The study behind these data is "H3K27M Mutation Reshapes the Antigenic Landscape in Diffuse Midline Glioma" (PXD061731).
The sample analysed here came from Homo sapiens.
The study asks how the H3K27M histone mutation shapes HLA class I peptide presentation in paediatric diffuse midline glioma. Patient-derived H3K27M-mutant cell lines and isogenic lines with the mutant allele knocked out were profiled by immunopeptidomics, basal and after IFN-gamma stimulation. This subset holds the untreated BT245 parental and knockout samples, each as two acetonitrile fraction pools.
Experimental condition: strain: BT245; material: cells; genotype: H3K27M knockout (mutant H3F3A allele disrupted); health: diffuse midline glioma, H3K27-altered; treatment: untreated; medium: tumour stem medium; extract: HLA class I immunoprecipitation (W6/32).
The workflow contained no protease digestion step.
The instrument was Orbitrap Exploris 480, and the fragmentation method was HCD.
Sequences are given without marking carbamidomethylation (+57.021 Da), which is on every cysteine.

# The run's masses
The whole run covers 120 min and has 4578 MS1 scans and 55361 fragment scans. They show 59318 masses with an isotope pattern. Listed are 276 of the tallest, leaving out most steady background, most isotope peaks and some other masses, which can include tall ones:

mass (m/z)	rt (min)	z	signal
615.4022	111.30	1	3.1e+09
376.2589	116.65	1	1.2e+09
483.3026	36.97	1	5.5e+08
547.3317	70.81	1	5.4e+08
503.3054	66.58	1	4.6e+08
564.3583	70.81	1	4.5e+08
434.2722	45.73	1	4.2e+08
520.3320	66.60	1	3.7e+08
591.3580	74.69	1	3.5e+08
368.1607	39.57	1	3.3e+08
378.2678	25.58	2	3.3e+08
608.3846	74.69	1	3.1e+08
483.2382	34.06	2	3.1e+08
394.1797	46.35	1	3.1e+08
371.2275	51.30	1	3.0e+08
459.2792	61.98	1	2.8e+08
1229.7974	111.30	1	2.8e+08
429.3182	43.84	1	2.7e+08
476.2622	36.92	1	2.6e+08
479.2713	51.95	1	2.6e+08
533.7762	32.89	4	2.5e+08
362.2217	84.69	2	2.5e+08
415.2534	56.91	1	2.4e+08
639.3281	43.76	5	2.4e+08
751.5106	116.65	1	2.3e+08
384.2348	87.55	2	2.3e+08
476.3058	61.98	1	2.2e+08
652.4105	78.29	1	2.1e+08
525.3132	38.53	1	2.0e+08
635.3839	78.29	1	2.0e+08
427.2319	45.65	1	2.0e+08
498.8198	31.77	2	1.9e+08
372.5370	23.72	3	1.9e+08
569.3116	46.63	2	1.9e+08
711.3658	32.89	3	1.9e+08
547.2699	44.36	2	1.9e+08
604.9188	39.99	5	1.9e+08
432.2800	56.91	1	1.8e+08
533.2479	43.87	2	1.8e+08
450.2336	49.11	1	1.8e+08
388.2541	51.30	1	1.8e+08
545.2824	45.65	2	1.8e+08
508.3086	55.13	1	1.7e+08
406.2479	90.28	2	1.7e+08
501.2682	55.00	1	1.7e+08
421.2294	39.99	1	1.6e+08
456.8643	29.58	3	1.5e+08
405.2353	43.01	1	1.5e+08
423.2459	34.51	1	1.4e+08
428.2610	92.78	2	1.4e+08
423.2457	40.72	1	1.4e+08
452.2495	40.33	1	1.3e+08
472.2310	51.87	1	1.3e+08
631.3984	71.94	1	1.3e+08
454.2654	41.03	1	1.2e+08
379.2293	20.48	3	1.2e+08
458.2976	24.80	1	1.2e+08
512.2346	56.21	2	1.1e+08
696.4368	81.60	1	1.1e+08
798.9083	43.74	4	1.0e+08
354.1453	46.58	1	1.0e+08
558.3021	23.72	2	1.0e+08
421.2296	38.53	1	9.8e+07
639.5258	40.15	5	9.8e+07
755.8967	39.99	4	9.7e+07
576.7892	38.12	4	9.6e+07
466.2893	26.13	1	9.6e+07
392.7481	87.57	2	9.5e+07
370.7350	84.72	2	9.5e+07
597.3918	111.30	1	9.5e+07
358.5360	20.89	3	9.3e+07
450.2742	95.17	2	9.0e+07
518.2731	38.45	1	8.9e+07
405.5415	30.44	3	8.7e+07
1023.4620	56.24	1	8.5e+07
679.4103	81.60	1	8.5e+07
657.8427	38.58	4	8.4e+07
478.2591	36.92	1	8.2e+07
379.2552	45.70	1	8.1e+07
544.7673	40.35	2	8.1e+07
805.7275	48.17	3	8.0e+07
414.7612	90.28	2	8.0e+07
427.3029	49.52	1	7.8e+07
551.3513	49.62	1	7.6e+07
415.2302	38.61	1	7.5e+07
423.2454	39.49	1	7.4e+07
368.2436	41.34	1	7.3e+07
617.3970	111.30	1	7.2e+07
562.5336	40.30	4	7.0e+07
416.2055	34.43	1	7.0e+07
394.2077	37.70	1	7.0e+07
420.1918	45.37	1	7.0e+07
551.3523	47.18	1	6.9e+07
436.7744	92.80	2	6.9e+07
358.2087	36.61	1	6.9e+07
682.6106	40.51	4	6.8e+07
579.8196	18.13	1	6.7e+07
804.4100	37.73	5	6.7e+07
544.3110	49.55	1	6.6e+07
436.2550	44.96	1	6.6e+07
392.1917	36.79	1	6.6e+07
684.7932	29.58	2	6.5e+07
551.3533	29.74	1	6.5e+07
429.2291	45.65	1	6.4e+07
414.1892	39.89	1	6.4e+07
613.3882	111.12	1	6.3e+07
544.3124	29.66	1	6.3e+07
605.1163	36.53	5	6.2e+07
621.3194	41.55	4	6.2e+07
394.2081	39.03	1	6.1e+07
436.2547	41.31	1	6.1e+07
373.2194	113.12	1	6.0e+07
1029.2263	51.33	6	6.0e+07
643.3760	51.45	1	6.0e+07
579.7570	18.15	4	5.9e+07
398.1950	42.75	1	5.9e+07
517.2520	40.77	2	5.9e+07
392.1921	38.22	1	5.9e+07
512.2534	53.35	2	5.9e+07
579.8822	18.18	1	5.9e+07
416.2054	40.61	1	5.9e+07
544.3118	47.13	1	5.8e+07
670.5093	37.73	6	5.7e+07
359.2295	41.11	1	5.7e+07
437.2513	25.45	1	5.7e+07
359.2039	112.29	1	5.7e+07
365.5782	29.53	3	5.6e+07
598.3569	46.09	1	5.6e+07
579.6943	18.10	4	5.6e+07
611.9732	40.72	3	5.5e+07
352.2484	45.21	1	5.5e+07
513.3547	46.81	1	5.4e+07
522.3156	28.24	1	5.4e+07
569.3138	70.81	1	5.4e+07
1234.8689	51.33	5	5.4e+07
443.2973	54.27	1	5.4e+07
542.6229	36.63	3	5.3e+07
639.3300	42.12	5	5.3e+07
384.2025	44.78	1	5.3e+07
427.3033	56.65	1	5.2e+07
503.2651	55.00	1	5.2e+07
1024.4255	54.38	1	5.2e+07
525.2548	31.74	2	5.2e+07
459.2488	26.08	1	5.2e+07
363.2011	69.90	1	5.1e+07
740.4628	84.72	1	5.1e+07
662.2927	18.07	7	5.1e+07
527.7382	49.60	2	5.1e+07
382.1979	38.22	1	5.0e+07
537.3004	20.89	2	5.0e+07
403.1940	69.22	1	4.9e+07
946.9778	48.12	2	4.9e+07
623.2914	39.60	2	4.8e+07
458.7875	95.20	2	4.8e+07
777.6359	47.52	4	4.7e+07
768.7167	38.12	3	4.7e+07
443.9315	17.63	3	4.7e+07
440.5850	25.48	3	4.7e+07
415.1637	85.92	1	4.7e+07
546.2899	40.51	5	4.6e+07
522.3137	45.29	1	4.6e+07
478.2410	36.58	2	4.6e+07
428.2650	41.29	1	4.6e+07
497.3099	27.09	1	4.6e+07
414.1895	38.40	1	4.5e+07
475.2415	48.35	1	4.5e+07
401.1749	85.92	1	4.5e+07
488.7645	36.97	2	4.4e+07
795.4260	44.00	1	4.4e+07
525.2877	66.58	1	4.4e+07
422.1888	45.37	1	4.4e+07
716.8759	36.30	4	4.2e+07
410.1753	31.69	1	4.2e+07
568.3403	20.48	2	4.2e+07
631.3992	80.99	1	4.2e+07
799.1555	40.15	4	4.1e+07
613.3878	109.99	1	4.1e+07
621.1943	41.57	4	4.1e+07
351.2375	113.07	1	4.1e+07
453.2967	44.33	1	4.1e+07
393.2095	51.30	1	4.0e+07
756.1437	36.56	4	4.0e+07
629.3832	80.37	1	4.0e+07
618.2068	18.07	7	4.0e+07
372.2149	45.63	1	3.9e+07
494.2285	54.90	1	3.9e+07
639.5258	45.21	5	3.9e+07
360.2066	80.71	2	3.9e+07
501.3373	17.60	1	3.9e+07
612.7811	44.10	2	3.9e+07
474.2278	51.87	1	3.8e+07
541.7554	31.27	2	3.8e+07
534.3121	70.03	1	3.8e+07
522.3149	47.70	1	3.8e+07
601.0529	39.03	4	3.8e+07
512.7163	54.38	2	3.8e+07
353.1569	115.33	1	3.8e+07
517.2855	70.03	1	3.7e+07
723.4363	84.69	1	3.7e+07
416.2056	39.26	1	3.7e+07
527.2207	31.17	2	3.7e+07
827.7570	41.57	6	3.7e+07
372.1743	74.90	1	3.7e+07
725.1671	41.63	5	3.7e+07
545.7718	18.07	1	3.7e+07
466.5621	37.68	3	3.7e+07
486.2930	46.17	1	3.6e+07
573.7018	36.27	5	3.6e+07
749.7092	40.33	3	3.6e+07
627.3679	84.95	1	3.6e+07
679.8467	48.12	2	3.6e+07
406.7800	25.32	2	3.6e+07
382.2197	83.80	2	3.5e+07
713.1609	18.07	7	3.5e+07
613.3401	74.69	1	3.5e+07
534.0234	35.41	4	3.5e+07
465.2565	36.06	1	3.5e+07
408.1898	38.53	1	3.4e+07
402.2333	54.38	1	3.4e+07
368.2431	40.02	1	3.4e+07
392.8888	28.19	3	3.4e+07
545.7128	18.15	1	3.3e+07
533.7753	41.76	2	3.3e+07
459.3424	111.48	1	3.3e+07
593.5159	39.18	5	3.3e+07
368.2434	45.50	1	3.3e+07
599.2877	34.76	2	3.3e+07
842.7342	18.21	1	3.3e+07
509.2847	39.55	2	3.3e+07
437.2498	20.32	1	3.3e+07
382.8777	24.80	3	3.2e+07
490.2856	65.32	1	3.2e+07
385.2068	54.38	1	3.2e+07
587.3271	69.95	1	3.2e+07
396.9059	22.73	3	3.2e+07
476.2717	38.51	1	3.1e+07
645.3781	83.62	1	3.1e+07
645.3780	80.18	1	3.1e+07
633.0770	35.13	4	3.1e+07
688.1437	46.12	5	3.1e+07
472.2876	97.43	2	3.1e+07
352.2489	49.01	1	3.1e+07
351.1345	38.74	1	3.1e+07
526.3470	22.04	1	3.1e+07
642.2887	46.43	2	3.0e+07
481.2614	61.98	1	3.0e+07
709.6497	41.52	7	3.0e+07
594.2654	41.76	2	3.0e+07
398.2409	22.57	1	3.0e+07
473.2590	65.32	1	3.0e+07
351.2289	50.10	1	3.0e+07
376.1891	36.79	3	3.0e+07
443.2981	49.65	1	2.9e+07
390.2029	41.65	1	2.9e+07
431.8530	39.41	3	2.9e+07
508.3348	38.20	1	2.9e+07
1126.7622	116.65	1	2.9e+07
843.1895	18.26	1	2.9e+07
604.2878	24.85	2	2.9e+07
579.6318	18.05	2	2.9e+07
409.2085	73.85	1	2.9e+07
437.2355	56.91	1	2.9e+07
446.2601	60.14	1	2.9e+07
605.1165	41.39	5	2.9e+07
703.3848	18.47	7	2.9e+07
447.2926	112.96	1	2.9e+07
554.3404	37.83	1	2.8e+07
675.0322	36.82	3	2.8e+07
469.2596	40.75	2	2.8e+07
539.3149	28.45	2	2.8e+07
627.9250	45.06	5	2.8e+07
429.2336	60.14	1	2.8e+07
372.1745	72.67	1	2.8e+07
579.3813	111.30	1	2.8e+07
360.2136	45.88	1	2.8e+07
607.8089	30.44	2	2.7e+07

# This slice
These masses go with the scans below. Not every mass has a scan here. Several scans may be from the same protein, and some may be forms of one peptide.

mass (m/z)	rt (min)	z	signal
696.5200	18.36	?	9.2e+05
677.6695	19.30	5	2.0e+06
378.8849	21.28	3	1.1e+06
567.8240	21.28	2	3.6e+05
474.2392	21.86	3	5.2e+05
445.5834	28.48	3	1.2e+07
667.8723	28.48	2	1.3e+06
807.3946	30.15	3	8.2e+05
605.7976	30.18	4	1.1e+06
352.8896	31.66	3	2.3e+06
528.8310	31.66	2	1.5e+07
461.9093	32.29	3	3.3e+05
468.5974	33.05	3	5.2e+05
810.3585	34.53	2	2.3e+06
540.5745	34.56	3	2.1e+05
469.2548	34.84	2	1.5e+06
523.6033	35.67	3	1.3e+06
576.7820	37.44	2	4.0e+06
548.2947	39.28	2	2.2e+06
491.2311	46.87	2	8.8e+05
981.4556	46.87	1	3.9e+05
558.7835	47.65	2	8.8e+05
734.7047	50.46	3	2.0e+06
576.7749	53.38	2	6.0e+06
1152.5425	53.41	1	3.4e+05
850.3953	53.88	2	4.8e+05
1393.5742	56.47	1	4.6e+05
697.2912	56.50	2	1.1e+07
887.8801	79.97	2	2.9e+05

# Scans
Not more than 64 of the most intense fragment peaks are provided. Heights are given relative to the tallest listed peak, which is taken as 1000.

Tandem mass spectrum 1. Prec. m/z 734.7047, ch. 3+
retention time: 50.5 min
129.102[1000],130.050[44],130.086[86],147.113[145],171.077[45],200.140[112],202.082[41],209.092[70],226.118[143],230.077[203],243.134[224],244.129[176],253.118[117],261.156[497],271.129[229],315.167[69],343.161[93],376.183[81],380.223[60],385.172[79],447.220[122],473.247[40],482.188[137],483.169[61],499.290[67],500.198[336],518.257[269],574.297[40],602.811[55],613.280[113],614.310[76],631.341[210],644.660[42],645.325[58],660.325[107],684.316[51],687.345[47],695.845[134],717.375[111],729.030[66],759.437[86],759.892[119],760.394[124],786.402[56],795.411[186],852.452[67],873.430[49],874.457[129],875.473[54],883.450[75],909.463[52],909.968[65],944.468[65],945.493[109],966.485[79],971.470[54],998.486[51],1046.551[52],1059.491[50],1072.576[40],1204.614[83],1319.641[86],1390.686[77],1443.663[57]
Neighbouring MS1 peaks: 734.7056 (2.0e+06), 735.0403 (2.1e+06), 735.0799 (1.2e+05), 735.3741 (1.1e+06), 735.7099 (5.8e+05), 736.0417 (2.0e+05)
Proposed sequence: ETLPGWKADTTGARRWEDL [90%]
Annotated peaks:
- 874.46: y6
- 945.49: y7
- 473.25: y7^2+
- 1204.61: y10
- 602.81: y10^2+
- 1319.64: y11
- 660.33: y11^2+
- 1390.69: y12
- 695.85: y12^2+
- 759.89: y13^2+
- 795.41: b7-NH3
- 729.03: parent-NH3^3+
- 760.39: y13^2+ isotope

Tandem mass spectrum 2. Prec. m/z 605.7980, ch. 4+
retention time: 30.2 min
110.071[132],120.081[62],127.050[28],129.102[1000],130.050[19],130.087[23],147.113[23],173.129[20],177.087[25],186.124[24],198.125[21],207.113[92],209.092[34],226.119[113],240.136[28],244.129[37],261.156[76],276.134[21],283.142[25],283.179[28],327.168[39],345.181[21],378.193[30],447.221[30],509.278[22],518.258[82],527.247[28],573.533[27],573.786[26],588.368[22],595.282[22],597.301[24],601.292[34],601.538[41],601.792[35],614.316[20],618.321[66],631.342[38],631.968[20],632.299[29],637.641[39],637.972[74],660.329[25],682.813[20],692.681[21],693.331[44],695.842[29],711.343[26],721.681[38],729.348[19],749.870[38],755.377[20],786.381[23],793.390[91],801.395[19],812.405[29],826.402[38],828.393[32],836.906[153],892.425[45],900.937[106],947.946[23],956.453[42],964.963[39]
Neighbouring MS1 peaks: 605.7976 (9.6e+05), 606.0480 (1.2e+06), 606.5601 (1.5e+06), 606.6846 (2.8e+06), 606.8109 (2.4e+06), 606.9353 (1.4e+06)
Proposed sequence: [+42.0106]-SKSFQQSSLSRDSQGHGRDLSA [99%]
Annotated peaks:
- 177.09: y2
- 618.32: y6
- 755.38: y7
- 378.19: y7^2+
- 812.41: y8
- 693.33: y13^2+
- 749.87: y14^2+
- 793.39: y15^2+
- 836.91: y16^2+
- 900.94: y17^2+
- 964.96: y18^2+
- 721.68: y20^3+
- 573.53: y21^4+
- 130.05: b1
- 345.18: b3
- 518.26: b9^2+
- 828.39: y16-NH3^2+
- 892.43: y17-NH3^2+
- 956.45: y18-NH3^2+
- 240.14: b2-H2O
- 327.17: b3-H2O
- 601.29: parent-H2O^4+
- 601.54: parent-NH3^4+
- 110.07: imm H
- 120.08: imm F
- 573.79: y21^4+ isotope
- 601.79: parent-NH3^4+ isotope

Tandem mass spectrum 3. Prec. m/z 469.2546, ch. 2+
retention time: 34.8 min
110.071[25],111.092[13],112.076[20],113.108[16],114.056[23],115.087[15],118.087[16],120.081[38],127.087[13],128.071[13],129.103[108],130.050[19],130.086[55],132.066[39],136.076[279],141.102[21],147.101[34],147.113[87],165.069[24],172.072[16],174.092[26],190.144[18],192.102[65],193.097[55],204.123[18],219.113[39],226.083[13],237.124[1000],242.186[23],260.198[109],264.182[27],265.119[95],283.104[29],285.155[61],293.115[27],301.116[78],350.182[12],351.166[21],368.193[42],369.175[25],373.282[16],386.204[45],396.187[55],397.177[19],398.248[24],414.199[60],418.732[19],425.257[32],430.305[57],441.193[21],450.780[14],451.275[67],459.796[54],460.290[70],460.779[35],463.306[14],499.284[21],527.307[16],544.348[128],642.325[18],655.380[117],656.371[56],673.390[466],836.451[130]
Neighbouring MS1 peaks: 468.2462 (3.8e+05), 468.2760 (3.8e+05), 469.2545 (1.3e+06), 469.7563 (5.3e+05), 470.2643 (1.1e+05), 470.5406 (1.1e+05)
Proposed sequence: TYENGLLK [99%]
Annotated peaks:
- 147.11: y1
- 260.20: y2
- 373.28: y3
- 430.31: y4
- 544.35: y5
- 673.39: y6
- 836.45: y7
- 418.73: y7^2+
- 265.12: b2
- 129.10: y1-H2O
- 130.09: y1-NH3
- 242.19: y2-H2O
- 655.38: y6-H2O
- 237.12: a2
- 172.07: internal NG
- 283.10: internal ENG-H2O
- 285.16: internal NGL
- 293.12: internal YE
- 301.12: internal ENG
- 414.20: internal ENGL
- 136.08: imm Y

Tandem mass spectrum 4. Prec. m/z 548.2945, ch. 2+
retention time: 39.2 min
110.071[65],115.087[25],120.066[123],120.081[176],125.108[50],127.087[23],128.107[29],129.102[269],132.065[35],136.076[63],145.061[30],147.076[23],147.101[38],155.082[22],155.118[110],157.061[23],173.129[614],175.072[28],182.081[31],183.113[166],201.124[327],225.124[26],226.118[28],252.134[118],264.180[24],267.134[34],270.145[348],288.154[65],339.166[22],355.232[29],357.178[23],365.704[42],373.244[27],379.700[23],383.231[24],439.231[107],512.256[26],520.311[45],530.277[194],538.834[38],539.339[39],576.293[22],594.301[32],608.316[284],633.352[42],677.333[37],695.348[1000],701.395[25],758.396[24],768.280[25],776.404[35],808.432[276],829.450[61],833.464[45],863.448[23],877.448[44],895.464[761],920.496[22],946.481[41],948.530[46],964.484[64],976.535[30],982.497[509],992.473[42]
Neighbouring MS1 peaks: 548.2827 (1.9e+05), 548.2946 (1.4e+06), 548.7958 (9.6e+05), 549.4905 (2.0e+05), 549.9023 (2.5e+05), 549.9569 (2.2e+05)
Proposed sequence: LSSLSGRAGFT [99%]
Annotated peaks:
- 120.07: y1
- 267.13: y2
- 608.32: y6
- 695.35: y7
- 808.43: y8
- 895.46: y9
- 982.50: y10
- 201.12: b2
- 288.15: b3
- 701.40: b7
- 829.45: b9
- 677.33: y7-H2O
- 877.45: y9-H2O
- 439.23: y9-H2O^2+
- 964.48: y10-H2O
- 183.11: b2-H2O
- 270.15: b3-H2O
- 383.23: b4-H2O
- 173.13: a2
- 145.06: internal SG
- 147.08: internal SS-CO
- 157.06: internal SS-H2O
- 175.07: internal SS
- 120.08: imm F

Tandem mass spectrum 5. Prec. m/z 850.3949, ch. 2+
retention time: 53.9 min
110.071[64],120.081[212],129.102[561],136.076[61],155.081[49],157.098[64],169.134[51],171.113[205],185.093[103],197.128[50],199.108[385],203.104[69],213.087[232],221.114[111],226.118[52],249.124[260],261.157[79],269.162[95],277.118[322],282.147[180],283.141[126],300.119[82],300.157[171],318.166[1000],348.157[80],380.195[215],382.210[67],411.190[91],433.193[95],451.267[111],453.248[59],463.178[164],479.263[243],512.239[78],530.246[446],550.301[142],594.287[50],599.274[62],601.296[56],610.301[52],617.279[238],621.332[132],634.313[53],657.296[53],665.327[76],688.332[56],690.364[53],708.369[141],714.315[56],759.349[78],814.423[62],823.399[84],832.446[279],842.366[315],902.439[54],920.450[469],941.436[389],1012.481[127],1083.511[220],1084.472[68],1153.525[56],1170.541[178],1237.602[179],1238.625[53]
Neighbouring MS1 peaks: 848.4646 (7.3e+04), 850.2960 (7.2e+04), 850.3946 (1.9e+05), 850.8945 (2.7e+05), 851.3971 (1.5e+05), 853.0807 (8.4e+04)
Proposed sequence: FEADPPGQVAASPDPTT [99%]
Annotated peaks:
- 221.11: y2
- 318.17: y3
- 433.19: y4
- 530.25: y5
- 617.28: y6
- 759.35: y8
- 1237.60: y13
- 277.12: b2
- 348.16: b3
- 463.18: b4
- 657.30: b6
- 714.32: b7
- 842.37: b8
- 941.44: b9
- 1012.48: b10
- 1083.51: b11
- 1170.54: b12
- 203.10: y2-H2O
- 300.16: y3-H2O
- 512.24: y5-H2O
- 599.27: y6-H2O
- 1153.53: b12-NH3
- 249.12: a2
- 155.08: internal PG
- 157.10: internal SP-CO
- 171.11: internal VA
- 185.09: internal SP
- 199.11: internal PT
- 213.09: internal DP
- 283.14: internal PGQ
- 300.12: internal SPD
- 380.20: internal PPGQ
- 382.21: internal PGQV
- 411.19: internal PDPT
- 453.25: internal PGQVA
- 479.26: internal PPGQV
- 550.30: internal PPGQVA
- 120.08: imm F

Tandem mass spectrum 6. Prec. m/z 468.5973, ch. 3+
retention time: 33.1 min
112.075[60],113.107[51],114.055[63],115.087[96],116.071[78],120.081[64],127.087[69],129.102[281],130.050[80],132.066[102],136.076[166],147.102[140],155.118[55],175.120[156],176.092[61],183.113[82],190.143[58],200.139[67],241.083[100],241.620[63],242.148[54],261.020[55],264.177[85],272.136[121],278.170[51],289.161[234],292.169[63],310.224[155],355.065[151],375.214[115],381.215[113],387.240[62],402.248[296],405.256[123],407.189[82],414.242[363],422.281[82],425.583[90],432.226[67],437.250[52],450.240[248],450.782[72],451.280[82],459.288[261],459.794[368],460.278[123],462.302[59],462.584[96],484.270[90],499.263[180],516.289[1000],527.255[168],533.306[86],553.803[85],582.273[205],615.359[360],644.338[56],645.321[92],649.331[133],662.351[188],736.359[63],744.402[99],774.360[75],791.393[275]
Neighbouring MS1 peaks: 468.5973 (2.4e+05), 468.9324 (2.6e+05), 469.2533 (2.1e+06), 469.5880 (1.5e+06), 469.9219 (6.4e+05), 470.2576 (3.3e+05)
Proposed sequence: ERLRISPDRVY [90%]
Annotated peaks:
- 437.25: y3
- 649.33: y5
- 736.36: y6
- 425.58: y10^3+
- 278.17: b4^2+
- 484.27: b8^2+
- 553.80: b9-NH3^2+
- 136.08: imm Y
Likely co-fragmented peptide: KYLQEEVNINR/3 at m/z 469.25, with y1 175.12, y2 289.16, y3 402.25, y4 516.29, b4 533.31, y5 615.36, b5 662.35, y6 744.40, b6 791.39

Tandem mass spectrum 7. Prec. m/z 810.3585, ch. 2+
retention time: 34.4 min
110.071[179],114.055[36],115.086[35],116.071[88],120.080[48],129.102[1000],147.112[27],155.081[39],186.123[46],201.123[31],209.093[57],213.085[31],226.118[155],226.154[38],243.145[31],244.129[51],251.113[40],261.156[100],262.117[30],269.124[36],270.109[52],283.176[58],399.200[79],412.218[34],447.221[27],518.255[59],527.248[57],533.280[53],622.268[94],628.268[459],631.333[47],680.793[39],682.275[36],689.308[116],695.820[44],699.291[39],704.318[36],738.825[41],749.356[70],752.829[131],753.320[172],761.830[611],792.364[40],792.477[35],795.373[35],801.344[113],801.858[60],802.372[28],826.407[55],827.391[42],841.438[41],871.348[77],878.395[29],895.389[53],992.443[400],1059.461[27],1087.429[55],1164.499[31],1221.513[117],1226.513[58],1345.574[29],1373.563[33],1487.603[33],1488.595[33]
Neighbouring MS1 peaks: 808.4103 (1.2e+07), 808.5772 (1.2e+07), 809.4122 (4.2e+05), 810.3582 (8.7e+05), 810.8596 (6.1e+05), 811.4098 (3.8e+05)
Proposed sequence: [+42.0106]-AERGGDGGESERFNP [99%]
Annotated peaks:
- 116.07: y1
- 533.28: y4
- 749.36: y6
- 878.40: y7
- 992.44: y9
- 1164.50: y11
- 1221.51: y12
- 689.31: y13^2+
- 114.06: b1
- 399.20: b3
- 628.27: b6
- 871.35: b9
- 1087.43: b11
- 622.27: b12^2+
- 752.83: b14^2+
- 213.09: y2-NH3
- 680.79: y13-NH3^2+
- 1226.51: b12-NH3
- 1373.56: b13-NH3
- 1487.60: b14-NH3
- 801.34: parent-H2O^2+
- 120.08: imm F
- 1488.60: b14-NH3 isotope

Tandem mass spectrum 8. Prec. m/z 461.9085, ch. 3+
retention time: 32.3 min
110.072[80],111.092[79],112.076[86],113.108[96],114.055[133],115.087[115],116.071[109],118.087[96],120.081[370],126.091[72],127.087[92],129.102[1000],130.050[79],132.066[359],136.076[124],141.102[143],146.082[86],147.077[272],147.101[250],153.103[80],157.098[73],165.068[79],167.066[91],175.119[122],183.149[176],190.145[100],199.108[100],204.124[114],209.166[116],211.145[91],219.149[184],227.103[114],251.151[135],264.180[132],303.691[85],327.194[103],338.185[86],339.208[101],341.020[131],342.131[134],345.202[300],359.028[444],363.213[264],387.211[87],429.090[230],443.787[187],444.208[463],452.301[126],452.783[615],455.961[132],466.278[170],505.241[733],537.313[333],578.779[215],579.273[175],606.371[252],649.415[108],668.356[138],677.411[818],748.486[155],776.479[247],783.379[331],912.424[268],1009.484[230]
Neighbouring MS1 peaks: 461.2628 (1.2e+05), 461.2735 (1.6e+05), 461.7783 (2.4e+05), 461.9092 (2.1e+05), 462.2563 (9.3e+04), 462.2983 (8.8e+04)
Proposed sequence: KVFPEDMAKYR [99%]
Annotated peaks:
- 175.12: y1
- 338.19: y2
- 466.28: y3
- 537.31: y4
- 668.36: y5
- 783.38: y6
- 912.42: y7
- 1009.48: y8
- 505.24: y8^2+
- 578.78: y9^2+
- 211.15: b2-NH3
- 342.13: internal PED
- 120.08: imm F
- 136.08: imm Y

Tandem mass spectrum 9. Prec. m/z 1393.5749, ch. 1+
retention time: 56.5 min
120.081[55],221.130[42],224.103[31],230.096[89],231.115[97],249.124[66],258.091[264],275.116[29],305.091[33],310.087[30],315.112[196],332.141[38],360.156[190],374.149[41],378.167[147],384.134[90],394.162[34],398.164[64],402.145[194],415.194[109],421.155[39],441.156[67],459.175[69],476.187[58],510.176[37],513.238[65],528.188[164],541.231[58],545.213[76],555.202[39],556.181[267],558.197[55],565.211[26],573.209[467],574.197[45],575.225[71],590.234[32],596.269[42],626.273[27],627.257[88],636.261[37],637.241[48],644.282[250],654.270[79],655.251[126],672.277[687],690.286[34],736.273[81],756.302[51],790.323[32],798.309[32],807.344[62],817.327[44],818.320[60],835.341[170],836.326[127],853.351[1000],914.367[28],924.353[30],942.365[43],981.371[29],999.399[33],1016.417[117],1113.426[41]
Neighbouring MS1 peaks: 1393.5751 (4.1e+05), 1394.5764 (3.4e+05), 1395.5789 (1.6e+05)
Proposed sequence: FTEYPCGSGNVY [99%]
Annotated peaks:
- 596.27: y6
- 756.30: y7
- 853.35: y8
- 1016.42: y9
- 249.12: b2
- 378.17: b3
- 541.23: b4
- 798.31: b6
- 942.37: b8
- 999.40: b9
- 1113.43: b10
- 835.34: y8-H2O
- 836.33: y8-NH3
- 924.35: b8-H2O
- 981.37: b9-H2O
- 221.13: a2
- 513.24: a4
- 305.09: internal CGS
- 315.11: internal PCG
- 394.16: internal TEY
- 402.15: internal PCGS
- 421.16: internal YPC
- 573.21: internal PCGSGN
- 120.08: imm F

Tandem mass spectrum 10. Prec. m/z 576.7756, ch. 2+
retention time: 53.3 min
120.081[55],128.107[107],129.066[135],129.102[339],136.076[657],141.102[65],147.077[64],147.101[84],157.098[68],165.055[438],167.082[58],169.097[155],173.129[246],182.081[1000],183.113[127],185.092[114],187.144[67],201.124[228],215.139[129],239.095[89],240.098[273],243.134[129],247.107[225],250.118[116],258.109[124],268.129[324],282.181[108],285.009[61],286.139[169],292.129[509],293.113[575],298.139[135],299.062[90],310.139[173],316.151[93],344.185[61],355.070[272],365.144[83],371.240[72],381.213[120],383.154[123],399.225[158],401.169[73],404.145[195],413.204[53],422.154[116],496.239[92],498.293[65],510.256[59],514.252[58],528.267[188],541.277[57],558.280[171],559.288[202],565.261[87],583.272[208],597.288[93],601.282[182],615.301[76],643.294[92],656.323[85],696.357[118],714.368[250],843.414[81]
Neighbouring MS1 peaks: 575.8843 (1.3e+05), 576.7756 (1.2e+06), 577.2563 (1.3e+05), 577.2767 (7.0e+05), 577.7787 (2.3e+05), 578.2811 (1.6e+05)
Proposed sequence: VTDPSTLEQY [99%]
Annotated peaks:
- 182.08: y1
- 310.14: y2
- 201.12: b2
- 316.15: b3
- 413.20: b4
- 601.28: b6
- 714.37: b7
- 843.41: b8
- 292.13: y2-H2O
- 293.11: y2-NH3
- 422.15: y3-NH3
- 183.11: b2-H2O
- 298.14: b3-H2O
- 583.27: b6-H2O
- 696.36: b7-H2O
- 173.13: a2
- 268.13: internal PST-H2O
- 286.14: internal PST
- 344.19: internal TLE
- 399.23: internal PSTL
- 401.17: internal TDPS
- 528.27: internal PSTLE
- 656.32: internal PSTLEQ
- 136.08: imm Y

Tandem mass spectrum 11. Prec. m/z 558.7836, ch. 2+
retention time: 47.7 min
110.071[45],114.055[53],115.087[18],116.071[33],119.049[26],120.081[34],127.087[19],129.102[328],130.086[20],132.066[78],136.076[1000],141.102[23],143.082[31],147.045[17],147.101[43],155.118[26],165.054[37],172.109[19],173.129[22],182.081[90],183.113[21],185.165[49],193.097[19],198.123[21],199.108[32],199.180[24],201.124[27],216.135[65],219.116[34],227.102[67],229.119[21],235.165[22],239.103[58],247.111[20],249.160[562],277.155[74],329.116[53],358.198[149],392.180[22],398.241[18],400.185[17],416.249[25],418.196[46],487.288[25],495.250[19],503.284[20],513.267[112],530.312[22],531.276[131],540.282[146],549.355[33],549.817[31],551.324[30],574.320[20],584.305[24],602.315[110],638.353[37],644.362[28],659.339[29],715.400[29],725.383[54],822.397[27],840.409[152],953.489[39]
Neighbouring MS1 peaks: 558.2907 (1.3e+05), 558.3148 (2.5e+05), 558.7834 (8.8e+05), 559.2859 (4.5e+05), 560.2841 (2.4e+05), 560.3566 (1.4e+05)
Proposed sequence: YLDSSKLAGY [99%]
Annotated peaks:
- 182.08: y1
- 239.10: y2
- 551.32: y5
- 638.35: y6
- 725.38: y7
- 840.41: y8
- 953.49: y9
- 277.16: b2
- 392.18: b3
- 822.40: y8-H2O
- 249.16: a2
- 198.12: internal SK-H2O
- 201.12: internal LD-CO
- 216.14: internal SK
- 229.12: internal LD
- 416.25: internal SSKL
- 418.20: internal DSSK
- 136.08: imm Y

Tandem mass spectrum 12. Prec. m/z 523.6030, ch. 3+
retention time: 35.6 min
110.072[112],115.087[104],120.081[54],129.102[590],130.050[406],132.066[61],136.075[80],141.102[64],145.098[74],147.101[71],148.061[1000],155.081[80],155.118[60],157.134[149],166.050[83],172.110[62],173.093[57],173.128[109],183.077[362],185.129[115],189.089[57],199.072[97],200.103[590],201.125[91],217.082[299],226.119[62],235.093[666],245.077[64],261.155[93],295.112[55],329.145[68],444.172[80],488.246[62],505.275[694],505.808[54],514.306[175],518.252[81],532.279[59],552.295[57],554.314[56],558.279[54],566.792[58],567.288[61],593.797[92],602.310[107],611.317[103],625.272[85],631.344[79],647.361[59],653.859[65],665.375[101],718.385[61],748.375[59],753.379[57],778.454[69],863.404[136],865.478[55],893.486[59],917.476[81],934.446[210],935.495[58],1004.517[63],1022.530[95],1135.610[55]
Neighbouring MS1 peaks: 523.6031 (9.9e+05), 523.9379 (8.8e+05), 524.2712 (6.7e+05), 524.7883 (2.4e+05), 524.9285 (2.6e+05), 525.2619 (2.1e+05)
Proposed sequence: no peptide assigned

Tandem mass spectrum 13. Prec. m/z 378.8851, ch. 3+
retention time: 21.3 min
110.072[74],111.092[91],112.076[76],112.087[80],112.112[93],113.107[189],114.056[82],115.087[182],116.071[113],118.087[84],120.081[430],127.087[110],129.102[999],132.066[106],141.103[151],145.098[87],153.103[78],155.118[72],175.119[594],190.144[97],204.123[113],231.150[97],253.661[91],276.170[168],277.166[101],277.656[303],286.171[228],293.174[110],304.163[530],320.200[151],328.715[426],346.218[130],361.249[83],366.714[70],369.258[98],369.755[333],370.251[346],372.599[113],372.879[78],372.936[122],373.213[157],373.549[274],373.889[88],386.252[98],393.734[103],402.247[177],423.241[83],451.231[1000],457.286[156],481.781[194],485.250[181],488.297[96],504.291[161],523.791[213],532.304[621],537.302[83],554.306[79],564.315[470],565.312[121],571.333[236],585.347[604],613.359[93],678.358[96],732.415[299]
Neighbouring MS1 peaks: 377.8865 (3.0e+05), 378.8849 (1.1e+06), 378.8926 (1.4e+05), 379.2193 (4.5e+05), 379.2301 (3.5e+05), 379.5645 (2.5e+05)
Proposed sequence: ATRKNLFER [99%]
Annotated peaks:
- 175.12: y1
- 304.16: y2
- 451.23: y3
- 564.32: y4
- 678.36: y5
- 481.78: y7^2+
- 532.30: y8^2+
- 457.29: b4
- 571.33: b5
- 286.17: b5^2+
- 523.79: y8-NH3^2+
- 554.31: b5-NH3
- 277.17: b5-H2O^2+
- 277.66: b5-NH3^2+
- 145.10: a2
- 372.88: parent-H2O^3+
- 373.21: parent-NH3^3+
- 386.25: internal TRK
- 112.09: imm R-NH3
- 120.08: imm F

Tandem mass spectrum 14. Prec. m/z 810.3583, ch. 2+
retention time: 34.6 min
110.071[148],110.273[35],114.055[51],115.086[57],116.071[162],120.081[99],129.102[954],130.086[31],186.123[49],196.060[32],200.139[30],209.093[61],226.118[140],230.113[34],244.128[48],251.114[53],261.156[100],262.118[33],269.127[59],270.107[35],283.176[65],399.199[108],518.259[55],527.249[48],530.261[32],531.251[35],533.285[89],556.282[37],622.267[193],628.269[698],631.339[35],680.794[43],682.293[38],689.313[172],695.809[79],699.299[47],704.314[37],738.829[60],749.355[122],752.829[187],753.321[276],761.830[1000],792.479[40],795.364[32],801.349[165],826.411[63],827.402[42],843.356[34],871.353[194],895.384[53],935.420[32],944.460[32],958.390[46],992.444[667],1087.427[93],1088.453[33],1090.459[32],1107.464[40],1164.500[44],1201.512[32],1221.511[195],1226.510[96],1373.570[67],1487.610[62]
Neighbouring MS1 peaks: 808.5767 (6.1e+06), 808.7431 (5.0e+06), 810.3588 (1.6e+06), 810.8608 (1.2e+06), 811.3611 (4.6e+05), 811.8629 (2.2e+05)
The same precursor as scan 7 and at about the same time. Recurring here: that scan's b14^2+, y1, y4, y6, y9, y11, y12 and y13^2+.
Proposed sequence: [+42.0106]-AERGGDGGESERFNP [99%]
Annotated peaks:
- 116.07: y1
- 230.11: y2
- 533.29: y4
- 749.36: y6
- 935.42: y8
- 992.44: y9
- 1107.46: y10
- 1164.50: y11
- 1221.51: y12
- 689.31: y13^2+
- 114.06: b1
- 399.20: b3
- 628.27: b6
- 871.35: b9
- 958.39: b10
- 1087.43: b11
- 622.27: b12^2+
- 695.81: b13^2+
- 752.83: b14^2+
- 1090.46: y10-NH3
- 680.79: y13-NH3^2+
- 1226.51: b12-NH3
- 1373.57: b13-NH3
- 1487.61: b14-NH3
- 843.36: a9
- 801.35: parent-H2O^2+
- 262.12: internal FN
- 120.08: imm F

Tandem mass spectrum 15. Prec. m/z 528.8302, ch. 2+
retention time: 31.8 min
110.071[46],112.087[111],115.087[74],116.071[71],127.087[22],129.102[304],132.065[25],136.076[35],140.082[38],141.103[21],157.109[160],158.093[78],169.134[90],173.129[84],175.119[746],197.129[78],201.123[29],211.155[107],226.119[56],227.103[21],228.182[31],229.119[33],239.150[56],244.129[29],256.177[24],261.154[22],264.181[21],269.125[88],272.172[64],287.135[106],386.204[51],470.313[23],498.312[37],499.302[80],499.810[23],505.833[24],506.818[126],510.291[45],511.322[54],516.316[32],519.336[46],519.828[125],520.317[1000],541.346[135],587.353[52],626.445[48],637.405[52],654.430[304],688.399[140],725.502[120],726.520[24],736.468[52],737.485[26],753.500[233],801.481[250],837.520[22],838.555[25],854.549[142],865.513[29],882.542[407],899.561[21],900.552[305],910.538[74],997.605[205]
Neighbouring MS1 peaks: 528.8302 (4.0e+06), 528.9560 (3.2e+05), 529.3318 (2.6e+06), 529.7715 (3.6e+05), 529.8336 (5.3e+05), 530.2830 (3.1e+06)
Proposed sequence: RVITALVER [99%]
Annotated peaks:
- 175.12: y1
- 516.32: y4
- 587.35: y5
- 688.40: y6
- 801.48: y7
- 900.55: y8
- 256.18: b2
- 470.31: b4
- 541.35: b5
- 654.43: b6
- 753.50: b7
- 882.54: b8
- 157.11: y1-H2O
- 158.09: y1-NH3
- 287.14: y2-NH3
- 386.20: y3-NH3
- 239.15: b2-NH3
- 637.41: b6-NH3
- 736.47: b7-NH3
- 865.51: b8-NH3
- 228.18: a2
- 725.50: a7
- 854.55: a8
- 519.83: parent-H2O^2+
- 520.32: parent-NH3^2+
- 201.12: internal VE-CO
- 229.12: internal VE
- 112.09: imm R-NH3

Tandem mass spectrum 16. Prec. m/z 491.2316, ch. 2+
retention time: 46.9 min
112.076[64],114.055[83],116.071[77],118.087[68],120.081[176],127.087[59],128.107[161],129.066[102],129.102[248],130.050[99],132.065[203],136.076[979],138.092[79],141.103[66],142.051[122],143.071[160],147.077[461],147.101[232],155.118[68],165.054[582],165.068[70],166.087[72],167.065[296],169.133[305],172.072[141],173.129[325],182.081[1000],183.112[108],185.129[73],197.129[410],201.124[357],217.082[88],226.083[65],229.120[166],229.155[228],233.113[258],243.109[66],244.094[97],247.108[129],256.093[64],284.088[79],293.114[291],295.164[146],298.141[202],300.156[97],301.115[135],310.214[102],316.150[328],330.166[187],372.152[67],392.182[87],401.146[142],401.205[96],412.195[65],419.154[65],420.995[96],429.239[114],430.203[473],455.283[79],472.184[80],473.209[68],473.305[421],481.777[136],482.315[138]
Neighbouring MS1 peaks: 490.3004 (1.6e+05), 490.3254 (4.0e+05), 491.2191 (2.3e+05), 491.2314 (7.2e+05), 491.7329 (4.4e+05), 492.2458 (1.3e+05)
Proposed sequence: VTDLAGNEY [98%]
Annotated peaks:
- 182.08: y1
- 201.12: b2
- 316.15: b3
- 429.24: b4
- 293.11: y2-H2O
- 183.11: b2-H2O
- 298.14: b3-H2O
- 173.13: a2
- 243.11: internal AGN
- 300.16: internal DLA
- 301.12: internal GNE
- 330.17: internal TDL
- 372.15: internal AGNE
- 401.21: internal TDLA
- 136.08: imm Y

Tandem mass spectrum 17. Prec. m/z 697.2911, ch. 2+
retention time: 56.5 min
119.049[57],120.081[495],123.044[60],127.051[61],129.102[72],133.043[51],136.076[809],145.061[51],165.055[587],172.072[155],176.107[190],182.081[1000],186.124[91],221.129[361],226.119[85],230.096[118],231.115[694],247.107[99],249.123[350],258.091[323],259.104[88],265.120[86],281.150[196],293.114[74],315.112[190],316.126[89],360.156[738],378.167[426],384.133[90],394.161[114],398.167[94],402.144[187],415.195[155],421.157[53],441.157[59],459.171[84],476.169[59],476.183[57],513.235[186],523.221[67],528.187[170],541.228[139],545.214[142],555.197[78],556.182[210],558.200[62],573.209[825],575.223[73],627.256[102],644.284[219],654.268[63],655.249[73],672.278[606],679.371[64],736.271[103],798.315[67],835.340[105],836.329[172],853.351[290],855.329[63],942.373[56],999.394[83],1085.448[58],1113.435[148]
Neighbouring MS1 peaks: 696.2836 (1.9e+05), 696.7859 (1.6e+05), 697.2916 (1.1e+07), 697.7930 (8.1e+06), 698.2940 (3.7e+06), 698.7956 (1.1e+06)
Same neutral mass as scan 9, in a different charge state and at about the same time. Recurring here: scan 9's b2, b3, b4, b6, b8, b9, b10 and y8.
Proposed sequence: FTEYPCGSGNVY [99%]
Annotated peaks:
- 182.08: y1
- 281.15: y2
- 853.35: y8
- 249.12: b2
- 378.17: b3
- 541.23: b4
- 798.32: b6
- 855.33: b7
- 942.37: b8
- 999.39: b9
- 1113.44: b10
- 835.34: y8-H2O
- 836.33: y8-NH3
- 231.12: b2-H2O
- 360.16: b3-H2O
- 523.22: b4-H2O
- 221.13: a2
- 513.24: a4
- 127.05: internal GS-H2O
- 145.06: internal GS
- 172.07: internal GN
- 230.10: internal PC-CO
- 258.09: internal PC
- 259.10: internal SGN
- 265.12: internal EY-CO
- 293.11: internal EY
- 315.11: internal PCG
- 316.13: internal GSGN
- 394.16: internal TEY
- 402.14: internal PCGS
- 421.16: internal YPC
- 573.21: internal PCGSGN
- 120.08: imm F
- 133.04: imm C(cam)
- 136.08: imm Y

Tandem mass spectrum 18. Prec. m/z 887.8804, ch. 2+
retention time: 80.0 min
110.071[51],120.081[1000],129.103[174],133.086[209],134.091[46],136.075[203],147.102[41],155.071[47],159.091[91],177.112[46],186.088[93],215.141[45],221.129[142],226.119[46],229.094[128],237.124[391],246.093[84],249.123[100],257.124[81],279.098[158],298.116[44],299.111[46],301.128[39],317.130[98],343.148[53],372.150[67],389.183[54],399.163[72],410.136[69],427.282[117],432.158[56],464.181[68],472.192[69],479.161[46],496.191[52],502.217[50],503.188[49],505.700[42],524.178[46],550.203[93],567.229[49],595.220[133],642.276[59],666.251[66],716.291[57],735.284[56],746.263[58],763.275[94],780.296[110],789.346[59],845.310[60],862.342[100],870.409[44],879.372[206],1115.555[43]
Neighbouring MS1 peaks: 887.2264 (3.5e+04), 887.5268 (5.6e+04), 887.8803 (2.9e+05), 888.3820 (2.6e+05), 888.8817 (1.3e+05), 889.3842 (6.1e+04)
Proposed sequence: YDMNAANVGWNNSTFA [99%]
Annotated peaks:
- 237.12: y2
- 279.10: b2
- 410.14: b3
- 524.18: b4
- 595.22: b5
- 666.25: b6
- 780.30: b7
- 879.37: b8
- 763.28: b7-NH3
- 862.34: b8-NH3
- 186.09: internal NA
- 221.13: internal TF-CO
- 229.09: internal NN
- 246.09: internal MN
- 249.12: internal TF
- 257.12: internal NAA
- 301.13: internal WN
- 317.13: internal MNA
- 472.19: internal GWNN
- 120.08: imm F
- 136.08: imm Y
- 159.09: imm W

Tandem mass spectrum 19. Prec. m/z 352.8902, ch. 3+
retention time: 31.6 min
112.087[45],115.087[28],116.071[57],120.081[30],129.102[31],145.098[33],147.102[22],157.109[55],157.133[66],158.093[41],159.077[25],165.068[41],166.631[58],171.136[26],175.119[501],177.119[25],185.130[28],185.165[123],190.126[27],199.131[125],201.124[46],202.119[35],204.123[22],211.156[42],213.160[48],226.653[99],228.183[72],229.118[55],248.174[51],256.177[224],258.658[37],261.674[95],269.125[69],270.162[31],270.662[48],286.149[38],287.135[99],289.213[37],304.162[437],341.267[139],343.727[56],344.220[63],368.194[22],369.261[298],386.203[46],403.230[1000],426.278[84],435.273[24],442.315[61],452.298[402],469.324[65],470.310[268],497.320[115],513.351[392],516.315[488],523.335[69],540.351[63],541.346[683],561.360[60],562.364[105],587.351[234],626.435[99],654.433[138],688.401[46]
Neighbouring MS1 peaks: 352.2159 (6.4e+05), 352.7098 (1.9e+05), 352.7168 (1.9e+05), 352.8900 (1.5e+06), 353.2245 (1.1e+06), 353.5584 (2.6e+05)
Same neutral mass as scan 15, at another charge and at about the same time. Recurring here: that scan's b2, b4, b5, b6, y1, y4, y5 and y6.
Proposed sequence: RVITALVER [99%]
Annotated peaks:
- 175.12: y1
- 304.16: y2
- 403.23: y3
- 202.12: y3^2+
- 516.32: y4
- 258.66: y4^2+
- 587.35: y5
- 688.40: y6
- 256.18: b2
- 369.26: b3
- 470.31: b4
- 541.35: b5
- 654.43: b6
- 157.11: y1-H2O
- 158.09: y1-NH3
- 286.15: y2-H2O
- 287.14: y2-NH3
- 386.20: y3-NH3
- 120.08: b2-NH3^2+
- 452.30: b4-H2O
- 226.65: b4-H2O^2+
- 523.34: b5-H2O
- 228.18: a2
- 341.27: a3
- 442.32: a4
- 513.35: a5
- 626.44: a6
- 157.13: internal AL-CO
- 185.13: internal AL
- 185.17: internal VI-CO
- 201.12: internal VE-CO
- 213.16: internal VI
- 229.12: internal VE
- 112.09: imm R-NH3

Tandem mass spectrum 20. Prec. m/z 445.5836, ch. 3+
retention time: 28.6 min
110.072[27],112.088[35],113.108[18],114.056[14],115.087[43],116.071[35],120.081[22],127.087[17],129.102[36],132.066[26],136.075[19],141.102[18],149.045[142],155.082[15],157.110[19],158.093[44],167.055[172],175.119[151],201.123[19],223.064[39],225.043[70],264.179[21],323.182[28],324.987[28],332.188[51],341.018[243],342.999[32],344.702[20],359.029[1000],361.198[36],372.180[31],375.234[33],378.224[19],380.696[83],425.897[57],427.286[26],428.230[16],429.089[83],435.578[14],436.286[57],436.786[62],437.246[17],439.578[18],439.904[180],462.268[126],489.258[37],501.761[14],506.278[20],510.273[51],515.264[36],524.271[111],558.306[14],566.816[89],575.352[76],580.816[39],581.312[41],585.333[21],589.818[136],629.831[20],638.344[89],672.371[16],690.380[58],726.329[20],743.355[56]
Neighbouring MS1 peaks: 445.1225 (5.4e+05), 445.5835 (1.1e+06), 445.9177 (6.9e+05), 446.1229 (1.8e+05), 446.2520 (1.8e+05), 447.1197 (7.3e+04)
Proposed sequence: RGFQRDLSSLR [99%]
Annotated peaks:
- 175.12: y1
- 375.23: y3
- 462.27: y4
- 575.35: y5
- 690.38: y6
- 589.82: y10^2+
- 361.20: b3
- 489.26: b4
- 323.18: b5^2+
- 380.70: b6^2+
- 524.27: b9^2+
- 580.82: b10^2+
- 157.11: y1-H2O
- 158.09: y1-NH3
- 672.37: y6-H2O
- 743.36: b6-NH3
- 372.18: b6-NH3^2+
- 428.23: b7-H2O^2+
- 515.26: b9-H2O^2+
- 439.58: parent-H2O^3+
- 439.90: parent-NH3^3+
- 112.09: imm R-NH3
- 120.08: imm F
- 581.31: b10^2+ isotope

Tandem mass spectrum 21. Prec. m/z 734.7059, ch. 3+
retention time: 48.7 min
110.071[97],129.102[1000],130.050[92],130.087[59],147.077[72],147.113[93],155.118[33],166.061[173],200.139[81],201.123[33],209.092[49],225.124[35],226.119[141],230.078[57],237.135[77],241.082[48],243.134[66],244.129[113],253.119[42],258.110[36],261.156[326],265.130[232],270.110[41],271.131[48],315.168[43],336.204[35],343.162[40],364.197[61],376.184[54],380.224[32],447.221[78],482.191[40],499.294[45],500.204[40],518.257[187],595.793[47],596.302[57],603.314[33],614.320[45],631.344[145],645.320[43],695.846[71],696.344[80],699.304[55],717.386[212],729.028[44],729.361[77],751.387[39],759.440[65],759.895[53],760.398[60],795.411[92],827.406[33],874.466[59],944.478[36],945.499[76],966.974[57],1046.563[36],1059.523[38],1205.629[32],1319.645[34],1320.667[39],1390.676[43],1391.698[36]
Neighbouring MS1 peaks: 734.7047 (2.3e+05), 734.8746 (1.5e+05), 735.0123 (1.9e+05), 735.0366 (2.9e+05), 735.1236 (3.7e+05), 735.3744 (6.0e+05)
The same precursor as scan 1, but 2 min earlier. Shared peaks include scan 1's y6, y7, y11, y12, y12^2+ and y13^2+.
Proposed sequence: ETLPGWKADTTGARRWEDL [90%]
Annotated peaks:
- 874.47: y6
- 945.50: y7
- 1319.65: y11
- 1390.68: y12
- 695.85: y12^2+
- 759.90: y13^2+
- 751.39: y13-NH3^2+
- 795.41: b7-NH3
- 729.03: parent-NH3^3+
- 696.34: y12^2+ isotope
- 729.36: parent-NH3^3+ isotope
- 760.40: y13^2+ isotope

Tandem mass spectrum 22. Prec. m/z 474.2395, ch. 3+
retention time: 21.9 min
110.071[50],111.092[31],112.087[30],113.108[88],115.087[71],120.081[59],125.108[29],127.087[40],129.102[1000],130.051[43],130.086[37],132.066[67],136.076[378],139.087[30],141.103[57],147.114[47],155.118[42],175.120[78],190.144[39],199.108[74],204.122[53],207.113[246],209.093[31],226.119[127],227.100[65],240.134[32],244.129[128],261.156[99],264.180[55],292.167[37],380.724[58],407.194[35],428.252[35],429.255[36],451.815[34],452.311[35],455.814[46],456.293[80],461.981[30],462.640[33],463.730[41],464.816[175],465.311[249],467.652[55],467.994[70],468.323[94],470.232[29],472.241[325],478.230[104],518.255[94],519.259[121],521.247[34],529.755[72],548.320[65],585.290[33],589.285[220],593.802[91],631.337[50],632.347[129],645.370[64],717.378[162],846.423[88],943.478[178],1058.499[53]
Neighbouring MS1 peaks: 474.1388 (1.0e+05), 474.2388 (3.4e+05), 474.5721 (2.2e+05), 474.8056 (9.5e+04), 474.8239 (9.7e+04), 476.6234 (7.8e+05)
Proposed sequence: AYKDPEKNWNR [99%]
Annotated peaks:
- 175.12: y1
- 589.29: y4
- 717.38: y5
- 846.42: y6
- 943.48: y7
- 472.24: y7^2+
- 1058.50: y8
- 529.76: y8^2+
- 593.80: y9^2+
- 478.23: b4
- 463.73: y7-NH3^2+
- 521.25: y8-NH3^2+
- 585.29: y9-NH3^2+
- 207.11: a2
- 407.19: internal YKD
- 112.09: imm R-NH3
- 136.08: imm Y

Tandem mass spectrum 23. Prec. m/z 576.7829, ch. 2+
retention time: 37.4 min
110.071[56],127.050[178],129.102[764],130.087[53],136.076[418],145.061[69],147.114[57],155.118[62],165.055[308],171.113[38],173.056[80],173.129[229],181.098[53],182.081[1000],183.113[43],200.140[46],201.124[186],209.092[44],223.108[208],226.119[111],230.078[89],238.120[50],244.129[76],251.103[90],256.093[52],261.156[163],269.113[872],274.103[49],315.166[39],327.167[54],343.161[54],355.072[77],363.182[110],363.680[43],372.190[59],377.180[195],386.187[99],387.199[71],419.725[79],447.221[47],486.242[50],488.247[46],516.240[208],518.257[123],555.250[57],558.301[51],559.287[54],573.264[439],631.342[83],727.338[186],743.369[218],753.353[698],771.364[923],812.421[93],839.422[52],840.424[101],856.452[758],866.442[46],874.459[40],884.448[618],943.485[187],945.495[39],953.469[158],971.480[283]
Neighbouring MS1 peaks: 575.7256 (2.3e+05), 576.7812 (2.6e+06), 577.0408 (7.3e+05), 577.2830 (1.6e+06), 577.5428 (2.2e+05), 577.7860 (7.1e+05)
Proposed sequence: RTEEGPTLSY [99%]
Annotated peaks:
- 182.08: y1
- 269.11: y2
- 387.20: b3
- 516.24: b4
- 573.26: b5
- 771.36: b7
- 386.19: b7^2+
- 884.45: b8
- 971.48: b9
- 486.24: b9^2+
- 251.10: y2-H2O
- 555.25: b5-H2O
- 753.35: b7-H2O
- 377.18: b7-H2O^2+
- 866.44: b8-H2O
- 953.47: b9-H2O
- 488.25: a4
- 743.37: a7
- 856.45: a8
- 943.49: a9
- 173.13: internal LS-CO
- 183.11: internal LS-H2O
- 201.12: internal LS
- 136.08: imm Y

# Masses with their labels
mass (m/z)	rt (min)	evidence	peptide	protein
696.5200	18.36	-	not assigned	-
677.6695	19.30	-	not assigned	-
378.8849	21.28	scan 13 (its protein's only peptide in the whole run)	ATRKNLFER	BLM (rests on one peptide)
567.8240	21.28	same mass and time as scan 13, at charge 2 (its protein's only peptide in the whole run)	ATRKNLFER	BLM (rests on one peptide)
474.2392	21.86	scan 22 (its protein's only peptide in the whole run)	AYKDPEKNWNR	SMC2 (rests on one peptide)
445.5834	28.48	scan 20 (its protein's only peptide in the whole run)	RGFQRDLSSLR	SREBF1 (rests on one peptide)
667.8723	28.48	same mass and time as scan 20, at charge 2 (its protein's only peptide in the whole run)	RGFQRDLSSLR	SREBF1 (rests on one peptide)
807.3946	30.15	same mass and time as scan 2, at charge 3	[+42.0106]-SKSFQQSSLSRDSQGHGRDLSA	MATR3
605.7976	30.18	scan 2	[+42.0106]-SKSFQQSSLSRDSQGHGRDLSA	MATR3
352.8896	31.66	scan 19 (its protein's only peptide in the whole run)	RVITALVER	KIF11 (rests on one peptide)
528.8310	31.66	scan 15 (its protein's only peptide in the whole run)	RVITALVER	KIF11 (rests on one peptide)
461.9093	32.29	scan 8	KVFPEDMAKYR	MED10
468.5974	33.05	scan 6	ERLRISPDRVY	MIF
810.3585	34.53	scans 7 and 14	[+42.0106]-AERGGDGGESERFNP	TCERG1
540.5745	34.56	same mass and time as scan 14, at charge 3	[+42.0106]-AERGGDGGESERFNP	TCERG1
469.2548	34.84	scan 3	TYENGLLK	IGF2R
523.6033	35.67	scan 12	not assigned	-
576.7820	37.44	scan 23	RTEEGPTLSY	MATR3
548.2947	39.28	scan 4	LSSLSGRAGFT	IGF2R
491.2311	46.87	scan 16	VTDLAGNEY	IGF2R
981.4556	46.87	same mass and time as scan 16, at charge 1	VTDLAGNEY	IGF2R
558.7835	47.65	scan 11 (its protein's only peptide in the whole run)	YLDSSKLAGY	LCAT (rests on one peptide)
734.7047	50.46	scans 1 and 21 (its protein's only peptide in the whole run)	ETLPGWKADTTGARRWEDL	ADSS1 (rests on one peptide)
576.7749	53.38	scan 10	VTDPSTLEQY	IGF2R
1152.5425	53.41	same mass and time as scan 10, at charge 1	VTDPSTLEQY	IGF2R
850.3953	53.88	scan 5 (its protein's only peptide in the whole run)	FEADPPGQVAASPDPTT	DNPH1 (rests on one peptide)
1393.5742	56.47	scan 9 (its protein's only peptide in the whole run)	FTEYPCGSGNVY	IRF2BP1 (rests on one peptide)
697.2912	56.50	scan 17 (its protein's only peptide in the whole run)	FTEYPCGSGNVY	IRF2BP1 (rests on one peptide)
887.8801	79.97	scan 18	YDMNAANVGWNNSTFA	MIF

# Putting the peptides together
- Scans 2 and 23: 2 peptides of Matrin-3 (MATR3, P43243). These scans cover residues 2-23 and 149-158 of its 847 residues.
- Scans 3, 4, 10 and 16: 4 peptides of Cation-independent mannose-6-phosphate receptor (IGF2R, P11717). These scans cover residues 769-778, 1086-1094, 1303-1310 and 1529-1539 of its 2491 residues.
- Scans 6 and 18: 2 peptides of Macrophage migration inhibitory factor (MIF, P14174). These scans cover residues 86-96 and 100-115 of its 115 residues.